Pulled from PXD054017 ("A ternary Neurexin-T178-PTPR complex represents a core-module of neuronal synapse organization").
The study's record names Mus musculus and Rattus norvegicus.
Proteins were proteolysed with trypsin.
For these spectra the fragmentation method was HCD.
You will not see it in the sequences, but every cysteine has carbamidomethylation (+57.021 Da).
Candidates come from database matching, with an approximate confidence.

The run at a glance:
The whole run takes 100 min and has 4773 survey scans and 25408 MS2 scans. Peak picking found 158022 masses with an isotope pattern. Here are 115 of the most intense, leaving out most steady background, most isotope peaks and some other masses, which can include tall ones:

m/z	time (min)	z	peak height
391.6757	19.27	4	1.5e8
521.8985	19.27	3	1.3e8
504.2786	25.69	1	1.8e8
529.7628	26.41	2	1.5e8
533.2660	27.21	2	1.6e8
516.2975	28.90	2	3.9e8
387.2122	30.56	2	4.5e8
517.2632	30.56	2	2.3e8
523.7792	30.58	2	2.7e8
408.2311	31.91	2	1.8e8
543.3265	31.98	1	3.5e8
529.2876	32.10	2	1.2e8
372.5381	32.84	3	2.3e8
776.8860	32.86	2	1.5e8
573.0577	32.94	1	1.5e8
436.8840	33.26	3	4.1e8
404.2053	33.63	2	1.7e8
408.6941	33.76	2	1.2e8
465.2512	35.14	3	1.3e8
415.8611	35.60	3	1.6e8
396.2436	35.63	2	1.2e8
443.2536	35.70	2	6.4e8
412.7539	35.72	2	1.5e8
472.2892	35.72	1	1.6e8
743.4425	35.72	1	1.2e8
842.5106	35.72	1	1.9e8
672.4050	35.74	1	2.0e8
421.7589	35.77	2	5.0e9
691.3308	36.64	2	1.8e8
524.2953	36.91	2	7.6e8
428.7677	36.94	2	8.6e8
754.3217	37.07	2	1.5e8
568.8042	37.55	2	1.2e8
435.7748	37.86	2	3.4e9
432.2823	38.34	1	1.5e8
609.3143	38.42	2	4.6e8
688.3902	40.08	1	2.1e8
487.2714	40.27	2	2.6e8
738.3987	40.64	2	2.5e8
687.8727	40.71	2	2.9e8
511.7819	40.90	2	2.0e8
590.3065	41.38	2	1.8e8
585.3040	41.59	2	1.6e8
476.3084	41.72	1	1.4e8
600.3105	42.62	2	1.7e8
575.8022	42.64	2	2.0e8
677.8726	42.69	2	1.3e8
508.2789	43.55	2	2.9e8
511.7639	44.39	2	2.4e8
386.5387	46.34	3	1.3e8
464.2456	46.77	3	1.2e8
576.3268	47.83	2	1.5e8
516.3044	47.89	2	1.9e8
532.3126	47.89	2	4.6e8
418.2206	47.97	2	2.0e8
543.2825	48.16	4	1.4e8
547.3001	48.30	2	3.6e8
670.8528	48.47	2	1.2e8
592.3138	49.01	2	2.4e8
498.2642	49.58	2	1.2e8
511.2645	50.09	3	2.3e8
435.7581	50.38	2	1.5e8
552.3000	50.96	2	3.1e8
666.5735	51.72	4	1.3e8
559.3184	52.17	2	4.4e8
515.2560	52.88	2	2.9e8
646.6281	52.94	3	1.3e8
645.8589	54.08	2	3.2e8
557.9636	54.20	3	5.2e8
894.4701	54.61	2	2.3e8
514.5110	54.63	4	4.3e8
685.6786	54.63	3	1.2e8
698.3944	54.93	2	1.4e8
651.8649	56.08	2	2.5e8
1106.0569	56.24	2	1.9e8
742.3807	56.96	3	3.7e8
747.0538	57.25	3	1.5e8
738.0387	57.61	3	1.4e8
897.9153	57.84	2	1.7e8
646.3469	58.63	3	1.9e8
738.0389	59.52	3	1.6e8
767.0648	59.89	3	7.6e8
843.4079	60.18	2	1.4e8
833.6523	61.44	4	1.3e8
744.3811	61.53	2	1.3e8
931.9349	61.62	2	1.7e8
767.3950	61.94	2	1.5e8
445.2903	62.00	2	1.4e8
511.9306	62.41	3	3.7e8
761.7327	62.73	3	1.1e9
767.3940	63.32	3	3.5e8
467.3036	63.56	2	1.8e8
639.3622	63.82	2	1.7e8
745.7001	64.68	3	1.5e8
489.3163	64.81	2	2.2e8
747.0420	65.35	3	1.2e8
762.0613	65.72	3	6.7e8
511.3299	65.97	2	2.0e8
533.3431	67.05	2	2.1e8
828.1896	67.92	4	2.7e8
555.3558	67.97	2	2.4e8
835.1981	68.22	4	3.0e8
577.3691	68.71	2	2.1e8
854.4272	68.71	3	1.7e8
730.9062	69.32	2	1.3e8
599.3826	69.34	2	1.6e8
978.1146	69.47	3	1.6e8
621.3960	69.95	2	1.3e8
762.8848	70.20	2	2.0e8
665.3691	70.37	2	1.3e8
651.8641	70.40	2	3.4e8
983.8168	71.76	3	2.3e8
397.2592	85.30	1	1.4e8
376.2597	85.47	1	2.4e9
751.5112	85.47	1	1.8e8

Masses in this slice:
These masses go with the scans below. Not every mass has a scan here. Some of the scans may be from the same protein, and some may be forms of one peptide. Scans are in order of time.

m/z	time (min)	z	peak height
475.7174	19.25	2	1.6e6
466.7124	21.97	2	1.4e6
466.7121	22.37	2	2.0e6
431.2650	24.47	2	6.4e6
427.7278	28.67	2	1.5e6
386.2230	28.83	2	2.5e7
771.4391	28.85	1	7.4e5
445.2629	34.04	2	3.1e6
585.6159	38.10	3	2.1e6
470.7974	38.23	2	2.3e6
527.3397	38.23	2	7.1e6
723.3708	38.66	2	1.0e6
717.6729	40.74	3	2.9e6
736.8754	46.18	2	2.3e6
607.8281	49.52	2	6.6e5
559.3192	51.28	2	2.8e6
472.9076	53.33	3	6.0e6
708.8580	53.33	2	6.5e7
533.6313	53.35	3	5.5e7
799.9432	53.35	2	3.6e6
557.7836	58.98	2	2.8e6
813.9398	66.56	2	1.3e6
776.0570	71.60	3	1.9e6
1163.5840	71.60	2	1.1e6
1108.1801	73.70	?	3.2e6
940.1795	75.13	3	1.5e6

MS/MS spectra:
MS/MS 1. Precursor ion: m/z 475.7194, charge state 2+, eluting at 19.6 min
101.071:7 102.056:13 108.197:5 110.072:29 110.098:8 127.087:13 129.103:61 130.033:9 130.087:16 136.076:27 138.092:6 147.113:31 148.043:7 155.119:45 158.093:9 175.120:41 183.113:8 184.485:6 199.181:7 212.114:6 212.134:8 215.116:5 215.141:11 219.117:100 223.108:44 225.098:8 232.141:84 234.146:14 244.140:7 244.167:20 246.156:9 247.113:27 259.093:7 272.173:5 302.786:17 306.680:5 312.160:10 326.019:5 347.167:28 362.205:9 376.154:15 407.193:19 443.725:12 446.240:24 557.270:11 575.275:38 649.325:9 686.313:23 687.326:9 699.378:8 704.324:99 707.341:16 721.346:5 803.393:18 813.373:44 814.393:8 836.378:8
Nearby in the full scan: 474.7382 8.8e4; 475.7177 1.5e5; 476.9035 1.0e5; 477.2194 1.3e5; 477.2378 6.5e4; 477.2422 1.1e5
Ions assigned:
- 175.120: y1 +R
- 232.141: y2 +G
- 347.167: y3 +D
- 446.240: y4 +V
- 575.275: y5 +E
- 704.324: y6 +E
- 803.393: y7 +V
- 247.113: b2 +M[+15.9949]V
- 376.154: b3 +E
- 158.093: y1-NH3
- 215.116: y2-NH3
- 557.270: y5-H2O
- 686.313: y6-H2O
- 183.113: b2-CH4SO
- 312.160: b3-CH4SO
- 219.117: a2
- 259.093: internal EE
- 102.056: imm(E)
Top candidate: M[+15.9949]VEEVDGR
Reliability: firm, 99%

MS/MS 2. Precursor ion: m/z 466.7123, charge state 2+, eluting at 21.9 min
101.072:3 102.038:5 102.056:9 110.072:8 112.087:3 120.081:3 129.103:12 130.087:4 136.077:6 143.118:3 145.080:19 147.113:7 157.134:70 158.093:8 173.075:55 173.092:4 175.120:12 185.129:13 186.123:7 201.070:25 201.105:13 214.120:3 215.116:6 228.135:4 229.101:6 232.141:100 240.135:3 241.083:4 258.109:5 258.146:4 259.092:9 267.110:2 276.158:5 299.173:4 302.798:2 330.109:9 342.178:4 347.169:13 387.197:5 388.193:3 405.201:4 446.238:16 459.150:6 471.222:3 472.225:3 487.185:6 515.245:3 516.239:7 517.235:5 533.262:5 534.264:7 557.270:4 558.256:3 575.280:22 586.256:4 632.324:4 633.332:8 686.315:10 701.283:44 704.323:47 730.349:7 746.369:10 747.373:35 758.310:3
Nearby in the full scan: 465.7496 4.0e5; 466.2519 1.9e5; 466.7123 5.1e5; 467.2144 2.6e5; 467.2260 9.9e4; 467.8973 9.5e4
Ions assigned: none
Top candidate: no reliable match

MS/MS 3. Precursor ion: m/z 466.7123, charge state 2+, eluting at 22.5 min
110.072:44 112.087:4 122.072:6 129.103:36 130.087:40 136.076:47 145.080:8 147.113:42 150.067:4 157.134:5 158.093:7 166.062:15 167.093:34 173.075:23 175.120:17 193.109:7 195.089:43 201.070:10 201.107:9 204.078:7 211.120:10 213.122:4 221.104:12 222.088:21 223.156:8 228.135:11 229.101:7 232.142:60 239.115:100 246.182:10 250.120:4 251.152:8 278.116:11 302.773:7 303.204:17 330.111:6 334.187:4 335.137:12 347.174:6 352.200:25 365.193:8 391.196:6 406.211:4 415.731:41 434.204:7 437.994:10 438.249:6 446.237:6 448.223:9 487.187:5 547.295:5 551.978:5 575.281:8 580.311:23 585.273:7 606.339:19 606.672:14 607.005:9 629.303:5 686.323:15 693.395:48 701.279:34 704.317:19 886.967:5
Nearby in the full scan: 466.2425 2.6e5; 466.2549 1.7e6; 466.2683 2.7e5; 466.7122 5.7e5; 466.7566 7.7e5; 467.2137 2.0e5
Ions assigned:
- 175.120: y1 +R
- 232.142: y2 +G
- 347.174: y3 +D
- 446.237: y4 +V
- 575.281: y5 +E
- 686.323: y6 +E[-18.0106]
- 487.187: b4
- 701.279: b6 +VD
- 158.093: y1-NH3
- 229.101: b2-H2O
- 112.087: imm(R-NH3)
Top candidate: M[+15.9949]VE[-18.0106]EVDGR
Reliability: tentative, 45%

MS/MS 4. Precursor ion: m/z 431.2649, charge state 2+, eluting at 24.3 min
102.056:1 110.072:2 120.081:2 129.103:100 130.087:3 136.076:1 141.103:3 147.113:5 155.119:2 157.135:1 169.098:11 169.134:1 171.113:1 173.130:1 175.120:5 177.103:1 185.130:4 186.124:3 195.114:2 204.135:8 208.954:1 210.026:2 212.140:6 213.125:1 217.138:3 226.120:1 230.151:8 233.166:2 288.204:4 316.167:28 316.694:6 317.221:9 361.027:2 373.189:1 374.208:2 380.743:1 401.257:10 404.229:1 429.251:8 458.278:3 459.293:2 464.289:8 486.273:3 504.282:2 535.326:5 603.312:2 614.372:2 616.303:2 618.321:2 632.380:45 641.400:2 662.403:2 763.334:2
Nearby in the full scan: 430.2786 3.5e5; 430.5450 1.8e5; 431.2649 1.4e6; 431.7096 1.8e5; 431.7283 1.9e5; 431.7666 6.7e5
Ions assigned:
- 147.113: y1 +K
- 204.135: y2 +G
- 317.221: y3 +I
- 464.289: y4 +F
- 535.326: y5 +A
- 632.380: y6 +P
- 316.694: y6++
- 380.743: y7++ +K
- 230.151: b2 +TK
- 129.103: y1-H2O
- 130.087: y1-NH3
- 186.124: y2-H2O
- 212.140: b2-H2O
- 213.125: b2-NH3
- 316.167: internal PAF
- 429.251: internal PAFI
- 486.273: internal PAFIG
- 120.081: imm(F)
Top candidate: TKPAFIGK
Reliability: firm, 99%

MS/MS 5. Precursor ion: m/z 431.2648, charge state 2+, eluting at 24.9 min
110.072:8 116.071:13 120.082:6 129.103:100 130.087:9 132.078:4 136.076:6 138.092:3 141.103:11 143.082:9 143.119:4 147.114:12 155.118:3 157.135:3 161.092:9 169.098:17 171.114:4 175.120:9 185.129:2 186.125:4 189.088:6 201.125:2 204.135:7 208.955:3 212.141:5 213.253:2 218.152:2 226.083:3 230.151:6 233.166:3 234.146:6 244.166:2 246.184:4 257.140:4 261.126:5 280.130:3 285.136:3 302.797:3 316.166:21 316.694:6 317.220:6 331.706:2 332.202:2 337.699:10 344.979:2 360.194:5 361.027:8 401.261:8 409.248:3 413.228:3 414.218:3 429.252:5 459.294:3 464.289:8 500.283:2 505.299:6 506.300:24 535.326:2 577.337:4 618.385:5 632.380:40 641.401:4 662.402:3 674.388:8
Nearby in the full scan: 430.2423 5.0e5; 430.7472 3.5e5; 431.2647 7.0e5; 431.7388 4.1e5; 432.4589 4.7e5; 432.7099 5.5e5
The same precursor as scan 4. Recurring here: that scan's b2, y1, y2, y3, y4, y5, y6 and y6++.
Ions assigned:
- 147.114: y1 +K
- 204.135: y2 +G
- 317.220: y3 +I
- 464.289: y4 +F
- 535.326: y5 +A
- 632.380: y6 +P
- 316.694: y6++
- 230.151: b2 +TK
- 129.103: y1-H2O
- 130.087: y1-NH3
- 186.125: y2-H2O
- 212.141: b2-H2O
- 316.166: internal PAF
- 429.252: internal PAFI
- 120.082: imm(F)
Top candidate: TKPAFIGK
Reliability: firm, 99%

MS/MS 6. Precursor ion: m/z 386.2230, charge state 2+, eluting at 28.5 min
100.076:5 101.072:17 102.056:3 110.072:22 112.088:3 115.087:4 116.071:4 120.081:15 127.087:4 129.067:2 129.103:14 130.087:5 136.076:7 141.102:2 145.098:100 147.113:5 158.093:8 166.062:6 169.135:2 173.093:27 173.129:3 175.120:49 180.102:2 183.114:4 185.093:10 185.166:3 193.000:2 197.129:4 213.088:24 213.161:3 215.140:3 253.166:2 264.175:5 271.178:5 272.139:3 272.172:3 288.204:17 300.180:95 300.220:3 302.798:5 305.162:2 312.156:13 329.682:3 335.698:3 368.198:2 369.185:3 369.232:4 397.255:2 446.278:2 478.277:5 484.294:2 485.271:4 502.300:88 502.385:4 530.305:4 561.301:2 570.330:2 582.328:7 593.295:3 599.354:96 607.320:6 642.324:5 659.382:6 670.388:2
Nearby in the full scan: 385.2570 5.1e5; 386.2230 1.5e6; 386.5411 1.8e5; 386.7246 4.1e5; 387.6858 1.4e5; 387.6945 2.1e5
Ions assigned:
- 175.120: y1 +R
- 288.204: y2 +L
- 502.300: y4 +DV
- 599.354: y5 +P
- 300.180: y5++
- 670.388: y6 +A
- 335.698: y6++
- 173.093: b2 +TA
- 158.093: y1-NH3
- 271.178: y2-NH3
- 484.294: y4-H2O
- 485.271: y4-NH3
- 582.328: y5-NH3
- 145.098: a2
- 185.093: internal PD-CO
- 185.166: internal VL-CO
- 213.088: internal PD
- 213.161: internal VL
- 312.156: internal PDV
- 112.088: imm(R-NH3)
Top candidate: TAPDVLR
Reliability: good, 95%

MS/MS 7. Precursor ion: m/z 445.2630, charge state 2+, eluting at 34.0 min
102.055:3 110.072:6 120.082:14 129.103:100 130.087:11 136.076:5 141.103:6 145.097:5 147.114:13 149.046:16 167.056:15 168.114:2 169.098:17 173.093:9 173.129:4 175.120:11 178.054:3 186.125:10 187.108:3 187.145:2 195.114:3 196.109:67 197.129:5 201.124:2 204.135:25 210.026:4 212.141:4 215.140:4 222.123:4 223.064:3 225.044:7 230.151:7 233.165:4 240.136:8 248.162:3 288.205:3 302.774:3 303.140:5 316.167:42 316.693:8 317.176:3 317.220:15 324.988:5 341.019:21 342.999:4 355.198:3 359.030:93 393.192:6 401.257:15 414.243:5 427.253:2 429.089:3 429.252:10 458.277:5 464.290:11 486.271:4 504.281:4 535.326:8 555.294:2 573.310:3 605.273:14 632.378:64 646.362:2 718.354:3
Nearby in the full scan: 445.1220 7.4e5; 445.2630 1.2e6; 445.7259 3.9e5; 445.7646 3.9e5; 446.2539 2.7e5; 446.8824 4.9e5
Compared with scan 4, the neutral mass is about 28.00 Da heavier. The peaks in common include that scan's y1, y2, y3, y4, y5, y6 and y6++.
Ions assigned:
- 147.114: y1 +K
- 204.135: y2 +G
- 317.220: y3 +I
- 464.290: y4 +F
- 535.326: y5 +A
- 632.378: y6 +P
- 316.693: y6++
- 355.198: b3 +[+27.9949]-TKP
- 573.310: b5 +AF
- 129.103: y1-H2O
- 130.087: y1-NH3
- 186.125: y2-H2O
- 187.108: y2-NH3
- 240.136: b2-H2O
- 555.294: b5-H2O
- 102.055: a1
- 230.151: a2
- 316.167: internal PAF
- 429.252: internal PAFI
- 486.271: internal PAFIG
- 120.082: imm(F)
Top candidate: [+27.9949]-TKPAFIGK
Reliability: good, 85%
Next best: TK[+27.9949]PAFIGK [speculative, 5%]

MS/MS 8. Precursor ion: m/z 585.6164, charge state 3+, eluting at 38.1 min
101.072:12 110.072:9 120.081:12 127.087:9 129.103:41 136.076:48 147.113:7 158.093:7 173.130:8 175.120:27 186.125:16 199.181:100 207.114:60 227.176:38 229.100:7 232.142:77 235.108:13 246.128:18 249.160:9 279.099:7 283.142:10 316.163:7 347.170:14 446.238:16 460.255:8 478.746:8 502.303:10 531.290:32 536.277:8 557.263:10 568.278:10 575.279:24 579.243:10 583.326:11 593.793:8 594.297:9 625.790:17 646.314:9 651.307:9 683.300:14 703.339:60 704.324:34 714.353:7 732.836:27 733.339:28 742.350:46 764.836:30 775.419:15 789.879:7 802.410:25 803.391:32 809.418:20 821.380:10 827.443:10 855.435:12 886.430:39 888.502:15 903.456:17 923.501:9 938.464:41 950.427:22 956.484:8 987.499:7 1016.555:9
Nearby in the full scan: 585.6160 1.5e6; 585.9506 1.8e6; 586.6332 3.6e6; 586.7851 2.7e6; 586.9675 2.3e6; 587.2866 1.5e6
Relative to scan 1, the neutral mass is about 804.40 Da heavier. Shared peaks include that scan's y1, y2, y3, y4, y5, y6 and y7.
Ions assigned:
- 175.120: y1 +R
- 232.142: y2 +G
- 347.170: y3 +D
- 446.238: y4 +V
- 575.279: y5 +E
- 704.324: y6 +E
- 803.391: y7 +V
- 950.427: y8 +M[+15.9949]
- 568.278: y10++ +GK
- 625.790: y11++ +D
- 683.300: y12++ +D
- 764.836: y13++ +Y
- 821.380: y14++ +L
- 227.176: b2 +IL
- 158.093: y1-NH3
- 886.430: y8-CH4SO
- 536.277: y10-CH4SO++
- 593.793: y11-CH4SO++
- 651.307: y12-CH4SO++
- 732.836: y13-CH4SO++
- 199.181: a2
- 186.125: internal GK
- 279.099: internal YD
- 136.076: imm(Y)
- 594.297: y11-CH4SO++ iso1
- 733.339: y13-CH4SO++ iso1
Top candidate: ILYDDGKM[+15.9949]VEEVDGR
Reliability: firm, 99%

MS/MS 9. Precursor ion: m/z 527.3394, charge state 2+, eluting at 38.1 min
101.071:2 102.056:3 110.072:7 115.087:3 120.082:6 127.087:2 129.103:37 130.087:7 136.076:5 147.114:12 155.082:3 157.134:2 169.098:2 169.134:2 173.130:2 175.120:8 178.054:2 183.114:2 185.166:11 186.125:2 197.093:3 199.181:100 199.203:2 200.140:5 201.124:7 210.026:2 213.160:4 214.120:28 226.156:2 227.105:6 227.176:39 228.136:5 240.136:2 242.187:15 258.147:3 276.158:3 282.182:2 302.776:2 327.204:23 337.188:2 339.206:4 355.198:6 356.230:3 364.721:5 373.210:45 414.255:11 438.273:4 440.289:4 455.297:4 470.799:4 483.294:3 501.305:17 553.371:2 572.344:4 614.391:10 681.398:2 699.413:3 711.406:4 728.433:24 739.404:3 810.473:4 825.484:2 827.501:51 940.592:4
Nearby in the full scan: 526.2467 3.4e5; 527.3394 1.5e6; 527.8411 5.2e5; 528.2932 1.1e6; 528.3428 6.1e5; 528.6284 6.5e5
Ions assigned:
- 147.114: y1 +K
- 276.158: y2 +E
- 373.210: y3 +P
- 501.305: y4 +K
- 614.391: y5 +L
- 728.433: y6 +N
- 364.721: y6++
- 827.501: y7 +V
- 414.255: y7++
- 940.592: y8 +I
- 470.799: y8++
- 227.176: b2 +LI
- 440.289: b4 +VN
- 553.371: b5 +L
- 129.103: y1-H2O
- 130.087: y1-NH3
- 258.147: y2-H2O
- 355.198: y3-H2O
- 483.294: y4-H2O
- 711.406: y6-NH3
- 810.473: y7-NH3
- 199.181: a2
- 185.166: internal IV-CO
- 186.125: internal VN-CO
- 200.140: internal NL-CO
- 213.160: internal IV
- 214.120: internal VN
- 226.156: internal KP
- 227.105: internal PE
- 228.136: internal NL
- 242.187: internal LK
- 327.204: internal IVN
- 356.230: internal NLK
- 455.297: internal VNLK
- 102.056: imm(E)
Top candidate: LIVNLKPEK
Reliability: firm, 99%

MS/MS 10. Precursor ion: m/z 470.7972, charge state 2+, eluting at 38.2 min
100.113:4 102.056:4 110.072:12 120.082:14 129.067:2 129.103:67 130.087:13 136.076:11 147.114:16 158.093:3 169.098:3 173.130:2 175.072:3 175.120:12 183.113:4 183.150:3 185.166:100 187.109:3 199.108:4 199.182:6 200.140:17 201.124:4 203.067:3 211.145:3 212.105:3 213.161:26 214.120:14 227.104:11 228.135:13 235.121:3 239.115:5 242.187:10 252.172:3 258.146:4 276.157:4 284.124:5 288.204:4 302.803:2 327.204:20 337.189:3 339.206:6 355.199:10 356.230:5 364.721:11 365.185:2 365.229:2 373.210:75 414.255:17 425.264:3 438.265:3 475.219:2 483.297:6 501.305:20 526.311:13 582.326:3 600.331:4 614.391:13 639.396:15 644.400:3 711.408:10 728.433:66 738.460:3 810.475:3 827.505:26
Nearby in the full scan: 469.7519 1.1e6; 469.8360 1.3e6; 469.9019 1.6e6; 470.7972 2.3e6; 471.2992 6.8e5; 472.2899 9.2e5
Relative to scan 9, the neutral mass is about 113.08 Da lighter. The two peak together, so the shorter may have broken off the longer in the ion source. Shared peaks include that scan's y2, y3, y4, y5, y6, y6++, y7 and y7++. Moved by the same mass: scan 9's b4 to 327.204 (b3 here).
Ions assigned:
- 147.114: y1 +K
- 276.157: y2 +E
- 373.210: y3 +P
- 501.305: y4 +K
- 614.391: y5 +L
- 728.433: y6 +N
- 364.721: y6++
- 827.505: y7 +V
- 414.255: y7++
- 213.161: b2 +IV
- 327.204: b3 +N
- 129.103: y1-H2O
- 130.087: y1-NH3
- 258.146: y2-H2O
- 355.199: y3-H2O
- 483.297: y4-H2O
- 711.408: y6-NH3
- 810.475: y7-NH3
- 185.166: a2
- 199.108: internal PE-CO
- 200.140: internal NL-CO
- 214.120: internal VN
- 227.104: internal PE
- 228.135: internal NL
- 242.187: internal LK
- 356.230: internal NLK
- 102.056: imm(E)
Top candidate: IVNLKPEK
Reliability: firm, 99%

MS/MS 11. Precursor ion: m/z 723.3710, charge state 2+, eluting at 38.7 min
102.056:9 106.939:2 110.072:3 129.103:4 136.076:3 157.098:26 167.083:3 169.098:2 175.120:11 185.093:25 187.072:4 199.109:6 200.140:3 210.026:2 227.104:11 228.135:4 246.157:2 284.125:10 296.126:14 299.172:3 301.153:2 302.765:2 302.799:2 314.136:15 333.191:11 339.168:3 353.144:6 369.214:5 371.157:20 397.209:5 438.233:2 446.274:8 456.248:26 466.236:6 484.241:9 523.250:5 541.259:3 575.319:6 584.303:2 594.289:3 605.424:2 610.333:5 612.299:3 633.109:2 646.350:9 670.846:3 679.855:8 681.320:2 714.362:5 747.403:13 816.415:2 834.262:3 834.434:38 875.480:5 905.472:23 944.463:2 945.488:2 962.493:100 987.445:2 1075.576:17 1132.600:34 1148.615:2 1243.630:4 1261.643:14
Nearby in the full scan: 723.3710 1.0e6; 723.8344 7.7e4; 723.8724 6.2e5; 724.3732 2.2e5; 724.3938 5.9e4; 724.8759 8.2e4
Ions assigned:
- 175.120: y1 +R
- 246.157: y2 +A
- 333.191: y3 +S
- 446.274: y4 +I
- 575.319: y5 +E
- 646.350: y6 +A
- 747.403: y7 +T
- 834.434: y8 +S
- 905.472: y9 +A
- 962.493: y10 +G
- 1075.576: y11 +L
- 1132.600: y12 +G
- 1261.643: y13 +Q[+0.9840]
- 679.855: y14++ +P
- 185.093: b2 +SP
- 314.136: b3 +Q[+0.9840]
- 371.157: b4 +G
- 484.241: b5 +L
- 541.259: b6 +G
- 612.299: b7 +A
- 1243.630: y13-H2O
- 670.846: y14-H2O++
- 167.083: b2-H2O
- 296.126: b3-H2O
- 353.144: b4-H2O
- 466.236: b5-H2O
- 523.250: b6-H2O
- 594.289: b7-H2O
- 681.320: b8-H2O
- 157.098: a2
- 456.248: a5
- 584.303: a7
- 714.362: p-H2O++
- 187.072: internal Q[+0.9840]G
- 199.109: internal PQ[+0.9840]-CO
- 227.104: internal PQ[+0.9840]
- 228.135: internal GLG
- 284.125: internal PQ[+0.9840]G
- 299.172: internal GLGA
- 397.209: internal PQ[+0.9840]GL
- 102.056: imm(E)
Top candidate: SPQ[+0.9840]GLGASTAEISAR
Reliability: firm, 99%

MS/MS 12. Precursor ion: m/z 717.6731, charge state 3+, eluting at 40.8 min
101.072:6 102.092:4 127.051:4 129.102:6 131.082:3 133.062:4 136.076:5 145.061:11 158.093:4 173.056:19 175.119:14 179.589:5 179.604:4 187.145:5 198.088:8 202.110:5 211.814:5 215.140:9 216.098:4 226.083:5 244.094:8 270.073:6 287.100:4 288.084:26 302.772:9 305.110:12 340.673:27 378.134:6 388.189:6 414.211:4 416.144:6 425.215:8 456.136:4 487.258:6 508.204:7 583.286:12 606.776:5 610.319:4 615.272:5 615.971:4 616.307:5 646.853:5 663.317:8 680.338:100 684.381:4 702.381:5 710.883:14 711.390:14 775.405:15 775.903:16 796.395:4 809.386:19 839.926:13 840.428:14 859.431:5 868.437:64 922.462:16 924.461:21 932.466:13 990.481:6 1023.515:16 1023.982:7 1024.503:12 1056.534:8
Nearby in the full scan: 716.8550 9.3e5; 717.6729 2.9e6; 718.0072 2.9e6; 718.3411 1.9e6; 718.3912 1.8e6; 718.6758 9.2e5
Ions assigned:
- 175.119: y1 +R
- 425.215: y3 +SY
- 583.286: y5 +GT
- 680.338: y6 +P
- 340.673: y6++
- 809.386: y7 +E
- 922.462: y8 +I
- 1023.515: y9 +T
- 646.853: y11++ +RI
- 710.883: y12++ +Q
- 775.405: y13++ +E
- 839.926: y14++ +E
- 868.437: y15++ +G
- 932.466: y16++ +Q
- 173.056: b2 +DG
- 288.084: b3 +D
- 416.144: b4 +Q
- 508.204: b9++
- 615.272: b11++ +IT
- 158.093: y1-NH3
- 663.317: y6-NH3
- 859.431: y15-H2O++
- 270.073: b3-H2O
- 456.136: b5-NH3
- 145.061: a2
- 187.145: internal IT-CO
- 215.140: internal IT
- 216.098: internal DQ-CO
- 244.094: internal DQ
- 414.211: internal EQR
- 101.072: imm(Q)
- 136.076: imm(Y)
- 711.390: y12++ iso1
- 775.903: y13++ iso1
- 840.428: y14++ iso1
Top candidate: DGDQGEEQRITIEPGTSYR
Reliability: firm, 99%

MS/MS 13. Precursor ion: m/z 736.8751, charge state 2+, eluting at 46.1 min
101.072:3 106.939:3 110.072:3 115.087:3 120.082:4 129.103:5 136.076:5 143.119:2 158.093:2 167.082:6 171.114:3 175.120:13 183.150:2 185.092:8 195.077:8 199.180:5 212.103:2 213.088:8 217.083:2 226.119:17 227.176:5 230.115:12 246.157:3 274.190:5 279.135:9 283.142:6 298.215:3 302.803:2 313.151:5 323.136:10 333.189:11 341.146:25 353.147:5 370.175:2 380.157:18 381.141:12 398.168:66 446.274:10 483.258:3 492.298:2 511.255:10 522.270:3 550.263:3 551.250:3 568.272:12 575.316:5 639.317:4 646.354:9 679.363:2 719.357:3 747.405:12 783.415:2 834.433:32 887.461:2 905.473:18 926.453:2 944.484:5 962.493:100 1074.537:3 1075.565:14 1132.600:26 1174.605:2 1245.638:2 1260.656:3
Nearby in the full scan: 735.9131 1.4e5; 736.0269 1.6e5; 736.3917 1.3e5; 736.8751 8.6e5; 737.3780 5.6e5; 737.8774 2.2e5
Relative to scan 11, the neutral mass is about 27.01 Da heavier. The peaks in common include that scan's y4, y5, y6, y7, y8, y9, y10 and y12. Shifted by that mass: that scan's b3 to 341.146, b4 to 398.168, b5 to 511.255, b6 to 568.272, b7 to 639.317.
Ions assigned:
- 175.120: y1 +R
- 246.157: y2 +A
- 333.189: y3 +S
- 446.274: y4 +I
- 575.316: y5 +E
- 646.354: y6 +A
- 747.405: y7 +T
- 834.433: y8 +S
- 905.473: y9 +A
- 962.493: y10 +G
- 1132.600: y12 +GL
- 1260.656: y13 +Q
- 679.363: y14++ +P
- 213.088: b2 +[+27.9949]-SP
- 341.146: b3 +Q
- 398.168: b4 +G
- 511.255: b5 +L
- 568.272: b6 +G
- 639.317: b7 +A
- 158.093: y1-NH3
- 887.461: y9-H2O
- 944.484: y10-H2O
- 195.077: b2-H2O
- 323.136: b3-H2O
- 380.157: b4-H2O
- 381.141: b4-NH3
- 550.263: b6-H2O
- 551.250: b6-NH3
- 185.092: a2
- 313.151: a3
- 370.175: a4
- 483.258: a5
- 143.119: internal GL-CO
- 171.114: internal GL
- 226.119: internal PQ
- 283.142: internal PQG
- 101.072: imm(Q)
Top candidate: [+27.9949]-SPQGLGASTAEISAR
Reliability: good, 85%

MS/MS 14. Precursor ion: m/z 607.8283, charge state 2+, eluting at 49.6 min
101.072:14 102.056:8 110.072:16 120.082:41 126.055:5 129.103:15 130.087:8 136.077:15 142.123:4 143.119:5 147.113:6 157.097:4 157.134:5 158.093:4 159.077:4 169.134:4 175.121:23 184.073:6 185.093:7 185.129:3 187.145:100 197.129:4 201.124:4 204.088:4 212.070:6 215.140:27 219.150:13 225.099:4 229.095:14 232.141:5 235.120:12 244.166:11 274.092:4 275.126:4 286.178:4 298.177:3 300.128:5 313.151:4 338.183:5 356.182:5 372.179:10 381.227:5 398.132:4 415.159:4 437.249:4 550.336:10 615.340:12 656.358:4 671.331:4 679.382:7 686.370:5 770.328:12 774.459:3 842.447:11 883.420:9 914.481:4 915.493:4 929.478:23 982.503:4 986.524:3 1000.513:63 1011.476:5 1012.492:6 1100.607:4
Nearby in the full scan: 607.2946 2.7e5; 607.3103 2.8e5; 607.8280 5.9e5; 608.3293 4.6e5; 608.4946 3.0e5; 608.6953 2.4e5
Ions assigned:
- 175.121: y1 +R
- 338.183: y2 +Y
- 437.249: y3 +V
- 550.336: y4 +L
- 679.382: y5 +E
- 842.447: y6 +Y
- 929.478: y7 +S
- 1000.513: y8 +A
- 215.140: b2 +TI
- 286.178: b3 +A
- 158.093: y1-NH3
- 982.503: y8-H2O
- 197.129: b2-H2O
- 187.145: a2
- 157.134: internal IA-CO
- 159.077: internal AS
- 185.129: internal IA
- 102.056: imm(E)
- 136.077: imm(Y)
Top candidate: TIASYELVYR
Reliability: firm, 99%

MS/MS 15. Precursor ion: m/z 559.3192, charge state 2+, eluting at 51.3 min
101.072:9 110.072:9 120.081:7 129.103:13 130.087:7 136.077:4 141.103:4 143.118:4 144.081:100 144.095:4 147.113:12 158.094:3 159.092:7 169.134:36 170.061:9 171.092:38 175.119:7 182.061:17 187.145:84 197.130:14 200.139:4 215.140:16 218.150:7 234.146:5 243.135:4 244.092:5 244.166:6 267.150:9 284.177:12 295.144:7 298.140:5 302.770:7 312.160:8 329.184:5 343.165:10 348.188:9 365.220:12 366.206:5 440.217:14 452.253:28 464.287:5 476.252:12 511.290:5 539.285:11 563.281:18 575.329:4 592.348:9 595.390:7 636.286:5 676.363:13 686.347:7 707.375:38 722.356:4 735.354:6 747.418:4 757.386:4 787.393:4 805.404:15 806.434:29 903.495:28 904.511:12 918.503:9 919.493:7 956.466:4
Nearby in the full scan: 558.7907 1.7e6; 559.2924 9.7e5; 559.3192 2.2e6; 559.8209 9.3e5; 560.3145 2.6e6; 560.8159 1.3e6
Ions assigned:
- 147.113: y1 +K
- 218.150: y2 +A
- 365.220: y3 +F
- 464.287: y4 +V
- 592.348: y5 +Q
- 707.375: y6 +D
- 903.495: y8 +PV
- 452.253: y8++
- 215.140: b2 +TL
- 129.103: y1-H2O
- 130.087: y1-NH3
- 200.139: y2-H2O
- 197.130: b2-H2O
- 187.145: a2
- 343.165: internal VDQ
- 440.217: internal PVDQ
- 539.285: internal PVDQV
- 101.072: imm(Q)
- 120.081: imm(F)
Top candidate: TLPVDQVFAK
Reliability: firm, 99%

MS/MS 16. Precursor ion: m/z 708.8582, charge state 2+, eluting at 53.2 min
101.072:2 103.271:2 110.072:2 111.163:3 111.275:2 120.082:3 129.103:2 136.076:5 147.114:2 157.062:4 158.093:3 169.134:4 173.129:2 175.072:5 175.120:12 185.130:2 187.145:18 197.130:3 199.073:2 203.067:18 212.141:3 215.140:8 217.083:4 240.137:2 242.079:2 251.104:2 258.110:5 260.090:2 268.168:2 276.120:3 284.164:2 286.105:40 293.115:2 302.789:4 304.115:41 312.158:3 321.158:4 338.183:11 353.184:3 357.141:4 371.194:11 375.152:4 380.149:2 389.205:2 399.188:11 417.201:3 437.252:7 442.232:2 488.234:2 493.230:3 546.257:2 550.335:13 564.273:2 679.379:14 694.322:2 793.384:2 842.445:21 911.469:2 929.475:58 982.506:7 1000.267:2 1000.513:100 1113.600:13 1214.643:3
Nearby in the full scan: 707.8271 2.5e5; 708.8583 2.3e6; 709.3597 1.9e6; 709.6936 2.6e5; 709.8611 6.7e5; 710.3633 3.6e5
Relative to scan 14, the neutral mass is about 202.06 Da heavier. Recurring here: scan 14's y1, y2, y3, y4, y5, y6, y7 and y8. Moved by the same mass: scan 14's b2 to 417.201 (b4 here), b3 to 488.234 (b5 here).
Ions assigned:
- 175.120: y1 +R
- 338.183: y2 +Y
- 437.252: y3 +V
- 550.335: y4 +L
- 679.379: y5 +E
- 842.445: y6 +Y
- 929.475: y7 +S
- 1000.513: y8 +A
- 1113.600: y9 +I
- 1214.643: y10 +T
- 203.067: b2 +SD
- 304.115: b3 +T
- 417.201: b4 +I
- 488.234: b5 +A
- 158.093: y1-NH3
- 321.158: y2-NH3
- 911.469: y7-H2O
- 982.506: y8-H2O
- 286.105: b3-H2O
- 399.188: b4-H2O
- 175.072: a2
- 276.120: a3
- 389.205: a4
- 185.130: internal IA
- 187.145: internal TI-CO
- 197.130: internal TI-H2O
- 199.073: internal DT-H2O
- 215.140: internal TI
- 217.083: internal DT
- 251.104: internal SY
- 293.115: internal YE
- 380.149: internal SYE
- 493.230: internal SYEL
- 136.076: imm(Y)
Top candidate: SDTIASYELVYR
Reliability: firm, 99%

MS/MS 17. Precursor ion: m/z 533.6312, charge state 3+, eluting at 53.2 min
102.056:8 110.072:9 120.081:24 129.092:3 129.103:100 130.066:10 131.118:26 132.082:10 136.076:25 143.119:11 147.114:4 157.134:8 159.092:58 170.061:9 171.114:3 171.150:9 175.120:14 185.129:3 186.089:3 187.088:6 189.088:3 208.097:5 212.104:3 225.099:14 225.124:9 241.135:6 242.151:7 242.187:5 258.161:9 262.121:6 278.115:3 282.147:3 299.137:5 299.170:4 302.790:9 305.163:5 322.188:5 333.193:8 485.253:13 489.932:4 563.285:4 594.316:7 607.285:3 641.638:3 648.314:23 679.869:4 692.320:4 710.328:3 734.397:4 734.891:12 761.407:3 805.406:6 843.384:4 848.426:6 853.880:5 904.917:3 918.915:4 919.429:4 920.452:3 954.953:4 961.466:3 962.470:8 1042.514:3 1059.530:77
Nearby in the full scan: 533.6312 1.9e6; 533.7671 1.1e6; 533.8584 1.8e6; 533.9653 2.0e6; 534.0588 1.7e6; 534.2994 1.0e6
Ions assigned:
- 175.120: y1 +R
- 322.188: y2 +F
- 485.253: y3 +Y
- 648.314: y4 +Y
- 761.407: y5 +L
- 848.426: y6 +S
- 962.470: y7 +N
- 1059.530: y8 +P
- 594.316: y9++ +K
- 242.151: b2 +LQ
- 299.170: b3 +G
- 305.163: y2-NH3
- 1042.514: y8-NH3
- 734.397: y12-H2O++
- 734.891: y12-NH3++
- 225.124: b2-NH3
- 282.147: b3-NH3
- 299.137: internal PNS
- 120.081: imm(F)
- 136.076: imm(Y)
Top candidate: LQGLKPNSLYYFR
Reliability: firm, 99%

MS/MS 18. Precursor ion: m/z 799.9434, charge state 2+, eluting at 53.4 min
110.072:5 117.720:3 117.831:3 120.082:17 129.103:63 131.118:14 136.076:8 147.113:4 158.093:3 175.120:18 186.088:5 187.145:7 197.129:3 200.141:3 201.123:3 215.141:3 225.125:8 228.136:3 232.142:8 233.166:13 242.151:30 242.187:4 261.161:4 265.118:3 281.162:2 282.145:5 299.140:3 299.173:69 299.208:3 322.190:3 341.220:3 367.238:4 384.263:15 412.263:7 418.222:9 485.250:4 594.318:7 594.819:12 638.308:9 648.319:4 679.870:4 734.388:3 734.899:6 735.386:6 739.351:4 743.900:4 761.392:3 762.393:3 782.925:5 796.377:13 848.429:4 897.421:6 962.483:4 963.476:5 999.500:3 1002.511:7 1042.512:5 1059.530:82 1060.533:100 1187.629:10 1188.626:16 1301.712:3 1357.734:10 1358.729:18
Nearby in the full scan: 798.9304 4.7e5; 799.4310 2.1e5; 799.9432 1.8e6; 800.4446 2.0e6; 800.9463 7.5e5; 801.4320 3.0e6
The same neutral mass as scan 17, at another charge and at about the same time. Recurring here: scan 17's y1, y2, y3, y4, y6, y7, y8 and y9++.
Ions assigned:
- 175.120: y1 +R
- 322.190: y2 +F
- 485.250: y3 +Y
- 648.319: y4 +Y
- 848.429: y6 +SL
- 962.483: y7 +N
- 1059.530: y8 +P
- 1187.629: y9 +K
- 594.318: y9++
- 1357.734: y11 +GL
- 242.151: b2 +LQ
- 299.173: b3 +G
- 412.263: b4 +L
- 158.093: y1-NH3
- 1042.512: y8-NH3
- 734.388: y12-H2O++
- 225.125: b2-NH3
- 281.162: b3-H2O
- 282.145: b3-NH3
- 384.263: a4
- 186.088: internal QG
- 201.123: internal SL
- 242.187: internal LK
- 299.208: internal GLK
- 120.082: imm(F)
- 136.076: imm(Y)
- 1060.533: y8 iso1
Top candidate: LQGLKPNSLYYFR
Reliability: firm, 99%

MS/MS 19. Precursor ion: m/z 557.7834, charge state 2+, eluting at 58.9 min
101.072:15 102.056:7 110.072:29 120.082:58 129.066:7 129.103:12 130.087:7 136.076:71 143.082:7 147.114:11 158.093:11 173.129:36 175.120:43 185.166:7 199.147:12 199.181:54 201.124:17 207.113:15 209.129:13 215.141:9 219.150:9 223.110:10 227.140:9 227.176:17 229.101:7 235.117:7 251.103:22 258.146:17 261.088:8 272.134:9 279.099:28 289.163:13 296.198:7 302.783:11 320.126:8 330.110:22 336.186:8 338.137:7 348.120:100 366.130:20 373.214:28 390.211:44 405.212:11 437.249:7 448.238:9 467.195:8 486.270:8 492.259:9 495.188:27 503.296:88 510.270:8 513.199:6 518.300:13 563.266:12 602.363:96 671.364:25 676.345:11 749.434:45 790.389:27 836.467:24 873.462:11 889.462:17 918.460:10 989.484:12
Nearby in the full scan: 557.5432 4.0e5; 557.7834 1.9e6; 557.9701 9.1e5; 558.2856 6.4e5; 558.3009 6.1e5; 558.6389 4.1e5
Ions assigned:
- 175.120: y1 +R
- 289.163: y2 +N
- 390.211: y3 +T
- 503.296: y4 +L
- 602.363: y5 +V
- 749.434: y6 +F
- 836.467: y7 +S
- 279.099: b2 +[+27.9949]-SY
- 366.130: b3 +S
- 513.199: b4 +F
- 158.093: y1-NH3
- 272.134: y2-NH3
- 486.270: y4-NH3
- 261.088: b2-H2O
- 348.120: b3-H2O
- 495.188: b4-H2O
- 251.103: a2
- 338.137: a3
- 215.141: internal LT
- 120.082: imm(F)
- 136.076: imm(Y)
Top candidate: [+27.9949]-SYSFVLTNR
Reliability: good, 90%

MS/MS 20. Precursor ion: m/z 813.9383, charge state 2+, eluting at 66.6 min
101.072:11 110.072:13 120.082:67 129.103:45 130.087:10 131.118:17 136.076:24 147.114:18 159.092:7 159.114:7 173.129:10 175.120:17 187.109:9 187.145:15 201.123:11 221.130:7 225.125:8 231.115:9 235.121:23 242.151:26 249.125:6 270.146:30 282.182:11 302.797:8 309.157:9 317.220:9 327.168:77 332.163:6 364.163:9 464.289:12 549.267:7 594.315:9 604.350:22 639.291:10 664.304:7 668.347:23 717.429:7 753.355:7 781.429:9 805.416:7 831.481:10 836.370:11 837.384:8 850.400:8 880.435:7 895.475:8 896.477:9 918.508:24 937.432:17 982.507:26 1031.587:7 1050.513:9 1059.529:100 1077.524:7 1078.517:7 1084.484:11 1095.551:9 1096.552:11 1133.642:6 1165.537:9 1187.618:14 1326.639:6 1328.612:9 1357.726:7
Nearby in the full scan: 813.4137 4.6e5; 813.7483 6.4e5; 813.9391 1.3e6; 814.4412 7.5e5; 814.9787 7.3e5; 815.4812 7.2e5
Ions assigned:
- 175.120: y1 +R
- 1059.529: y8
- 1187.618: y9 +K
- 594.315: y9++
- 1357.726: y11 +GL
- 270.146: b2 +[+27.9949]-LQ
- 327.168: b3 +G
- 309.157: b3-H2O
- 242.151: a2
- 805.416: p-NH3++
- 101.072: imm(Q)
- 120.082: imm(F)
- 136.076: imm(Y)
Top candidate: [+27.9949]-LQGLKPNSLYYFR
Reliability: speculative, 35%

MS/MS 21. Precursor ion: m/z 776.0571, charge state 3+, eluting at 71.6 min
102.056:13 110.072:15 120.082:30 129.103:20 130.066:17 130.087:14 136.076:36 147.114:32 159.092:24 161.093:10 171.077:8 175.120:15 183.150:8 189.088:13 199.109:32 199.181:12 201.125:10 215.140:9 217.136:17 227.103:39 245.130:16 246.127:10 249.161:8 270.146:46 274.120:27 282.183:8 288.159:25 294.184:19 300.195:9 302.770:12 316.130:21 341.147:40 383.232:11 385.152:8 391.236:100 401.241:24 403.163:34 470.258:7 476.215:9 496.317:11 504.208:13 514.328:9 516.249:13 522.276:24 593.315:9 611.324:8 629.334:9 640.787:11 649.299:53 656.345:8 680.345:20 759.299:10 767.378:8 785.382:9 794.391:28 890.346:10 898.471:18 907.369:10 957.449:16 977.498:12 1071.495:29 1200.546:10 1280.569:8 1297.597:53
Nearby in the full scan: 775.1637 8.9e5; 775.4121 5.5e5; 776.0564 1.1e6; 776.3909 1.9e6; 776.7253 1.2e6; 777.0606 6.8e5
Ions assigned:
- 147.114: y1 +K
- 294.184: y2 +F
- 391.236: y3 +P
- 522.276: y4 +M
- 593.315: y5 +A
- 680.345: y6 +S
- 794.391: y7 +N
- 957.449: y8 +Y
- 1071.495: y9 +N
- 1200.546: y10 +E
- 1297.597: y11 +P
- 649.299: y11++
- 189.088: b2 +TS
- 288.159: b3 +V
- 401.241: b4 +L
- 514.328: b5 +L
- 129.103: y1-H2O
- 130.087: y1-NH3
- 1280.569: y11-NH3
- 640.787: y11-NH3++
- 171.077: b2-H2O
- 270.146: b3-H2O
- 383.232: b4-H2O
- 496.317: b5-H2O
- 898.471: b8-H2O
- 161.093: a2
- 199.109: internal PE-CO
- 201.125: internal LS
- 217.136: internal PF-CO
- 227.103: internal PE
- 245.130: internal PF
- 246.127: internal SW-CO
- 274.120: internal SW
- 282.183: internal SVL-H2O
- 300.195: internal SVL
- 316.130: internal WE
- 341.147: internal PEN
- 385.152: internal SWE-H2O
- 403.163: internal SWE
- 504.208: internal PENY
- 516.249: internal LSWE
- 102.056: imm(E)
- 120.082: imm(F)
- 136.076: imm(Y)
- 159.092: imm(W)
Top candidate: TSVLLSWEIPENYNSAMPFK
Reliability: firm, 99%

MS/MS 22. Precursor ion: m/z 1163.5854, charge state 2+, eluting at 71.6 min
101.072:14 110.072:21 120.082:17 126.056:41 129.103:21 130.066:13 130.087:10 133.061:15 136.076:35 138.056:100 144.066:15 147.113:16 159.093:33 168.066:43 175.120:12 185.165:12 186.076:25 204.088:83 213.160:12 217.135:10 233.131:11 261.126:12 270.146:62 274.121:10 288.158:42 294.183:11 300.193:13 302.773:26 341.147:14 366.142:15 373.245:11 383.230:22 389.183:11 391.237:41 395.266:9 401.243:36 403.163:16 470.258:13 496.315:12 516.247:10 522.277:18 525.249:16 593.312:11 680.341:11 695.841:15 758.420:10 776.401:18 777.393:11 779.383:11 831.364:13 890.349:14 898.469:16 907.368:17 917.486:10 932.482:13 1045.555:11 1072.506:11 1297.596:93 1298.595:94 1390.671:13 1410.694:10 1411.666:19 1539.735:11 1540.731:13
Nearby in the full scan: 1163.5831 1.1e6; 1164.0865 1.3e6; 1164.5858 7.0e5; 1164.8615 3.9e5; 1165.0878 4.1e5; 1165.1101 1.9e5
The same neutral mass as scan 21, in a different charge state and at about the same time. Shared peaks include scan 21's b4, y1, y2, y3, y4, y5, y6 and y11.
Ions assigned:
- 147.113: y1 +K
- 294.183: y2 +F
- 391.237: y3 +P
- 522.277: y4 +M
- 593.312: y5 +A
- 680.341: y6 +S
- 1297.596: y11
- 1410.694: y12 +I
- 1539.735: y13 +E
- 288.158: b3 +TSV
- 401.243: b4 +L
- 129.103: y1-H2O
- 130.087: y1-NH3
- 270.146: b3-H2O
- 383.230: b4-H2O
- 496.315: b5-H2O
- 898.469: b8-H2O
- 373.245: a4
- 300.193: internal SVL
- 341.147: internal PEN
- 403.163: internal SWE
- 516.247: internal LSWE
- 120.082: imm(F)
- 136.076: imm(Y)
- 159.093: imm(W)
- 1298.595: y11 iso1
- 1540.731: y13 iso1
Top candidate: TSVLLSWEIPENYNSAMPFK
Reliability: firm, 99%

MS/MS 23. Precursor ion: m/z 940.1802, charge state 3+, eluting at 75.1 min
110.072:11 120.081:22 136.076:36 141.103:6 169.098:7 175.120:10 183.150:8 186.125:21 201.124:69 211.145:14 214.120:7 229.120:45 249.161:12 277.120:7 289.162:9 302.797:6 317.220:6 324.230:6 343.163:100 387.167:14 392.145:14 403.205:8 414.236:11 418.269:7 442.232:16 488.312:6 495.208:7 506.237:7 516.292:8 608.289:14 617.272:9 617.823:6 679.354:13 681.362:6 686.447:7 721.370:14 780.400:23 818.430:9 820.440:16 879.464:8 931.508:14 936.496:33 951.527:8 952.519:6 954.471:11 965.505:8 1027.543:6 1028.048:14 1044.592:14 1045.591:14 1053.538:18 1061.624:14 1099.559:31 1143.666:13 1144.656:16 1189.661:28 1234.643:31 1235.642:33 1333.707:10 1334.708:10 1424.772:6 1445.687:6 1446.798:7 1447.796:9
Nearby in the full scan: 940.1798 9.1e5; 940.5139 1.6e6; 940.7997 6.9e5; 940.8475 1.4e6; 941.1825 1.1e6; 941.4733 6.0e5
Ions assigned:
- 317.220: y3 +GLK
- 418.269: y4 +T
- 951.527: y9
- 1234.643: y12 +PAD
- 617.823: y12++
- 1333.707: y13 +V
- 1446.798: y14 +I
- 1027.543: y19++
- 229.120: b2 +DI
- 343.163: b3 +N
- 442.232: b4 +V
- 201.124: a2
- 414.236: a4
- 324.230: internal PLL
- 495.208: internal PMEH
- 608.289: internal PMEHL
- 721.370: internal PMEHLI
- 110.072: imm(H)
- 1235.642: y12 iso1
- 1334.708: y13 iso1
- 1447.796: y14 iso1
Top candidate: DINVPLLPMEHLIVPADTSMTLTGLK
Reliability: good, 90%
Likely interfering peptide: GLSHPFSIDVFEDYIYGVTYINNR [z=3] - y1 175.120, y2 289.162, y3 403.205, y4 516.292, y5 679.354, y6 780.400, y8 936.496, b9 954.471, b10 1053.538, y9 1099.559

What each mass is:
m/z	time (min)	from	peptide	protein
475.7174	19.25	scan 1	M[+15.9949]VEEVDGR	Ptprd
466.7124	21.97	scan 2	unknown	-
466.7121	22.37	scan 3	M[+15.9949]VE[-18.0106]EVDGR (only a guess)	Ptprd, if the peptide is right
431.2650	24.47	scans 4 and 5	TKPAFIGK	Ptprd
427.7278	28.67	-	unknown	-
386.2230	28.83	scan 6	TAPDVLR	Ptprd
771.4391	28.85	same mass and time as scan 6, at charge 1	TAPDVLR	Ptprd
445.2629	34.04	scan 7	[+27.9949]-TKPAFIGK (site uncertain)	Ptprd
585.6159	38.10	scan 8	ILYDDGKM[+15.9949]VEEVDGR	Ptprd
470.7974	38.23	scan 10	IVNLKPEK	Ptprd
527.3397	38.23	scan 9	LIVNLKPEK	Ptprd
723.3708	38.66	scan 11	SPQ[+0.9840]GLGASTAEISAR	Ptprd
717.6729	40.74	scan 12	DGDQGEEQRITIEPGTSYR	Ptprd
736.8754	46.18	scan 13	[+27.9949]-SPQGLGASTAEISAR	Ptprd
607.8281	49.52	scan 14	TIASYELVYR	Ptprd
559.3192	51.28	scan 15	TLPVDQVFAK	Ptprd
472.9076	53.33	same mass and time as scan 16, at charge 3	SDTIASYELVYR	Ptprd
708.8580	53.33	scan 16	SDTIASYELVYR	Ptprd
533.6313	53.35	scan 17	LQGLKPNSLYYFR	Ptprd
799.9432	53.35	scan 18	LQGLKPNSLYYFR	Ptprd
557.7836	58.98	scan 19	[+27.9949]-SYSFVLTNR	Ptprd
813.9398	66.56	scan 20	[+27.9949]-LQGLKPNSLYYFR (only a guess)	Ptprd, if the peptide is right
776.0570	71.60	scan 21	TSVLLSWEIPENYNSAMPFK	Ptprd
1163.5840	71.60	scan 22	TSVLLSWEIPENYNSAMPFK	Ptprd
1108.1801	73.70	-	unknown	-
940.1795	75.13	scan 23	DINVPLLPMEHLIVPADTSMTLTGLK	Ptprd

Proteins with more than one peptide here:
- Scans 1, 4, 5, 6, 7, 8, 9, 10, 11, 12, 13, 14, 15, 16, 17, 18, 19, 21, 22 and 23: 15 peptides of Receptor-type tyrosine-protein phosphatase delta (Ptprd, Q64487, Mus musculus). These scans cover residues 541-584, 589-603, 960-985, 1013-1022, 1032-1066, 1071-1088 and 1103-1117 of its 1912 residues. Scans 3 and 20 may belong here too.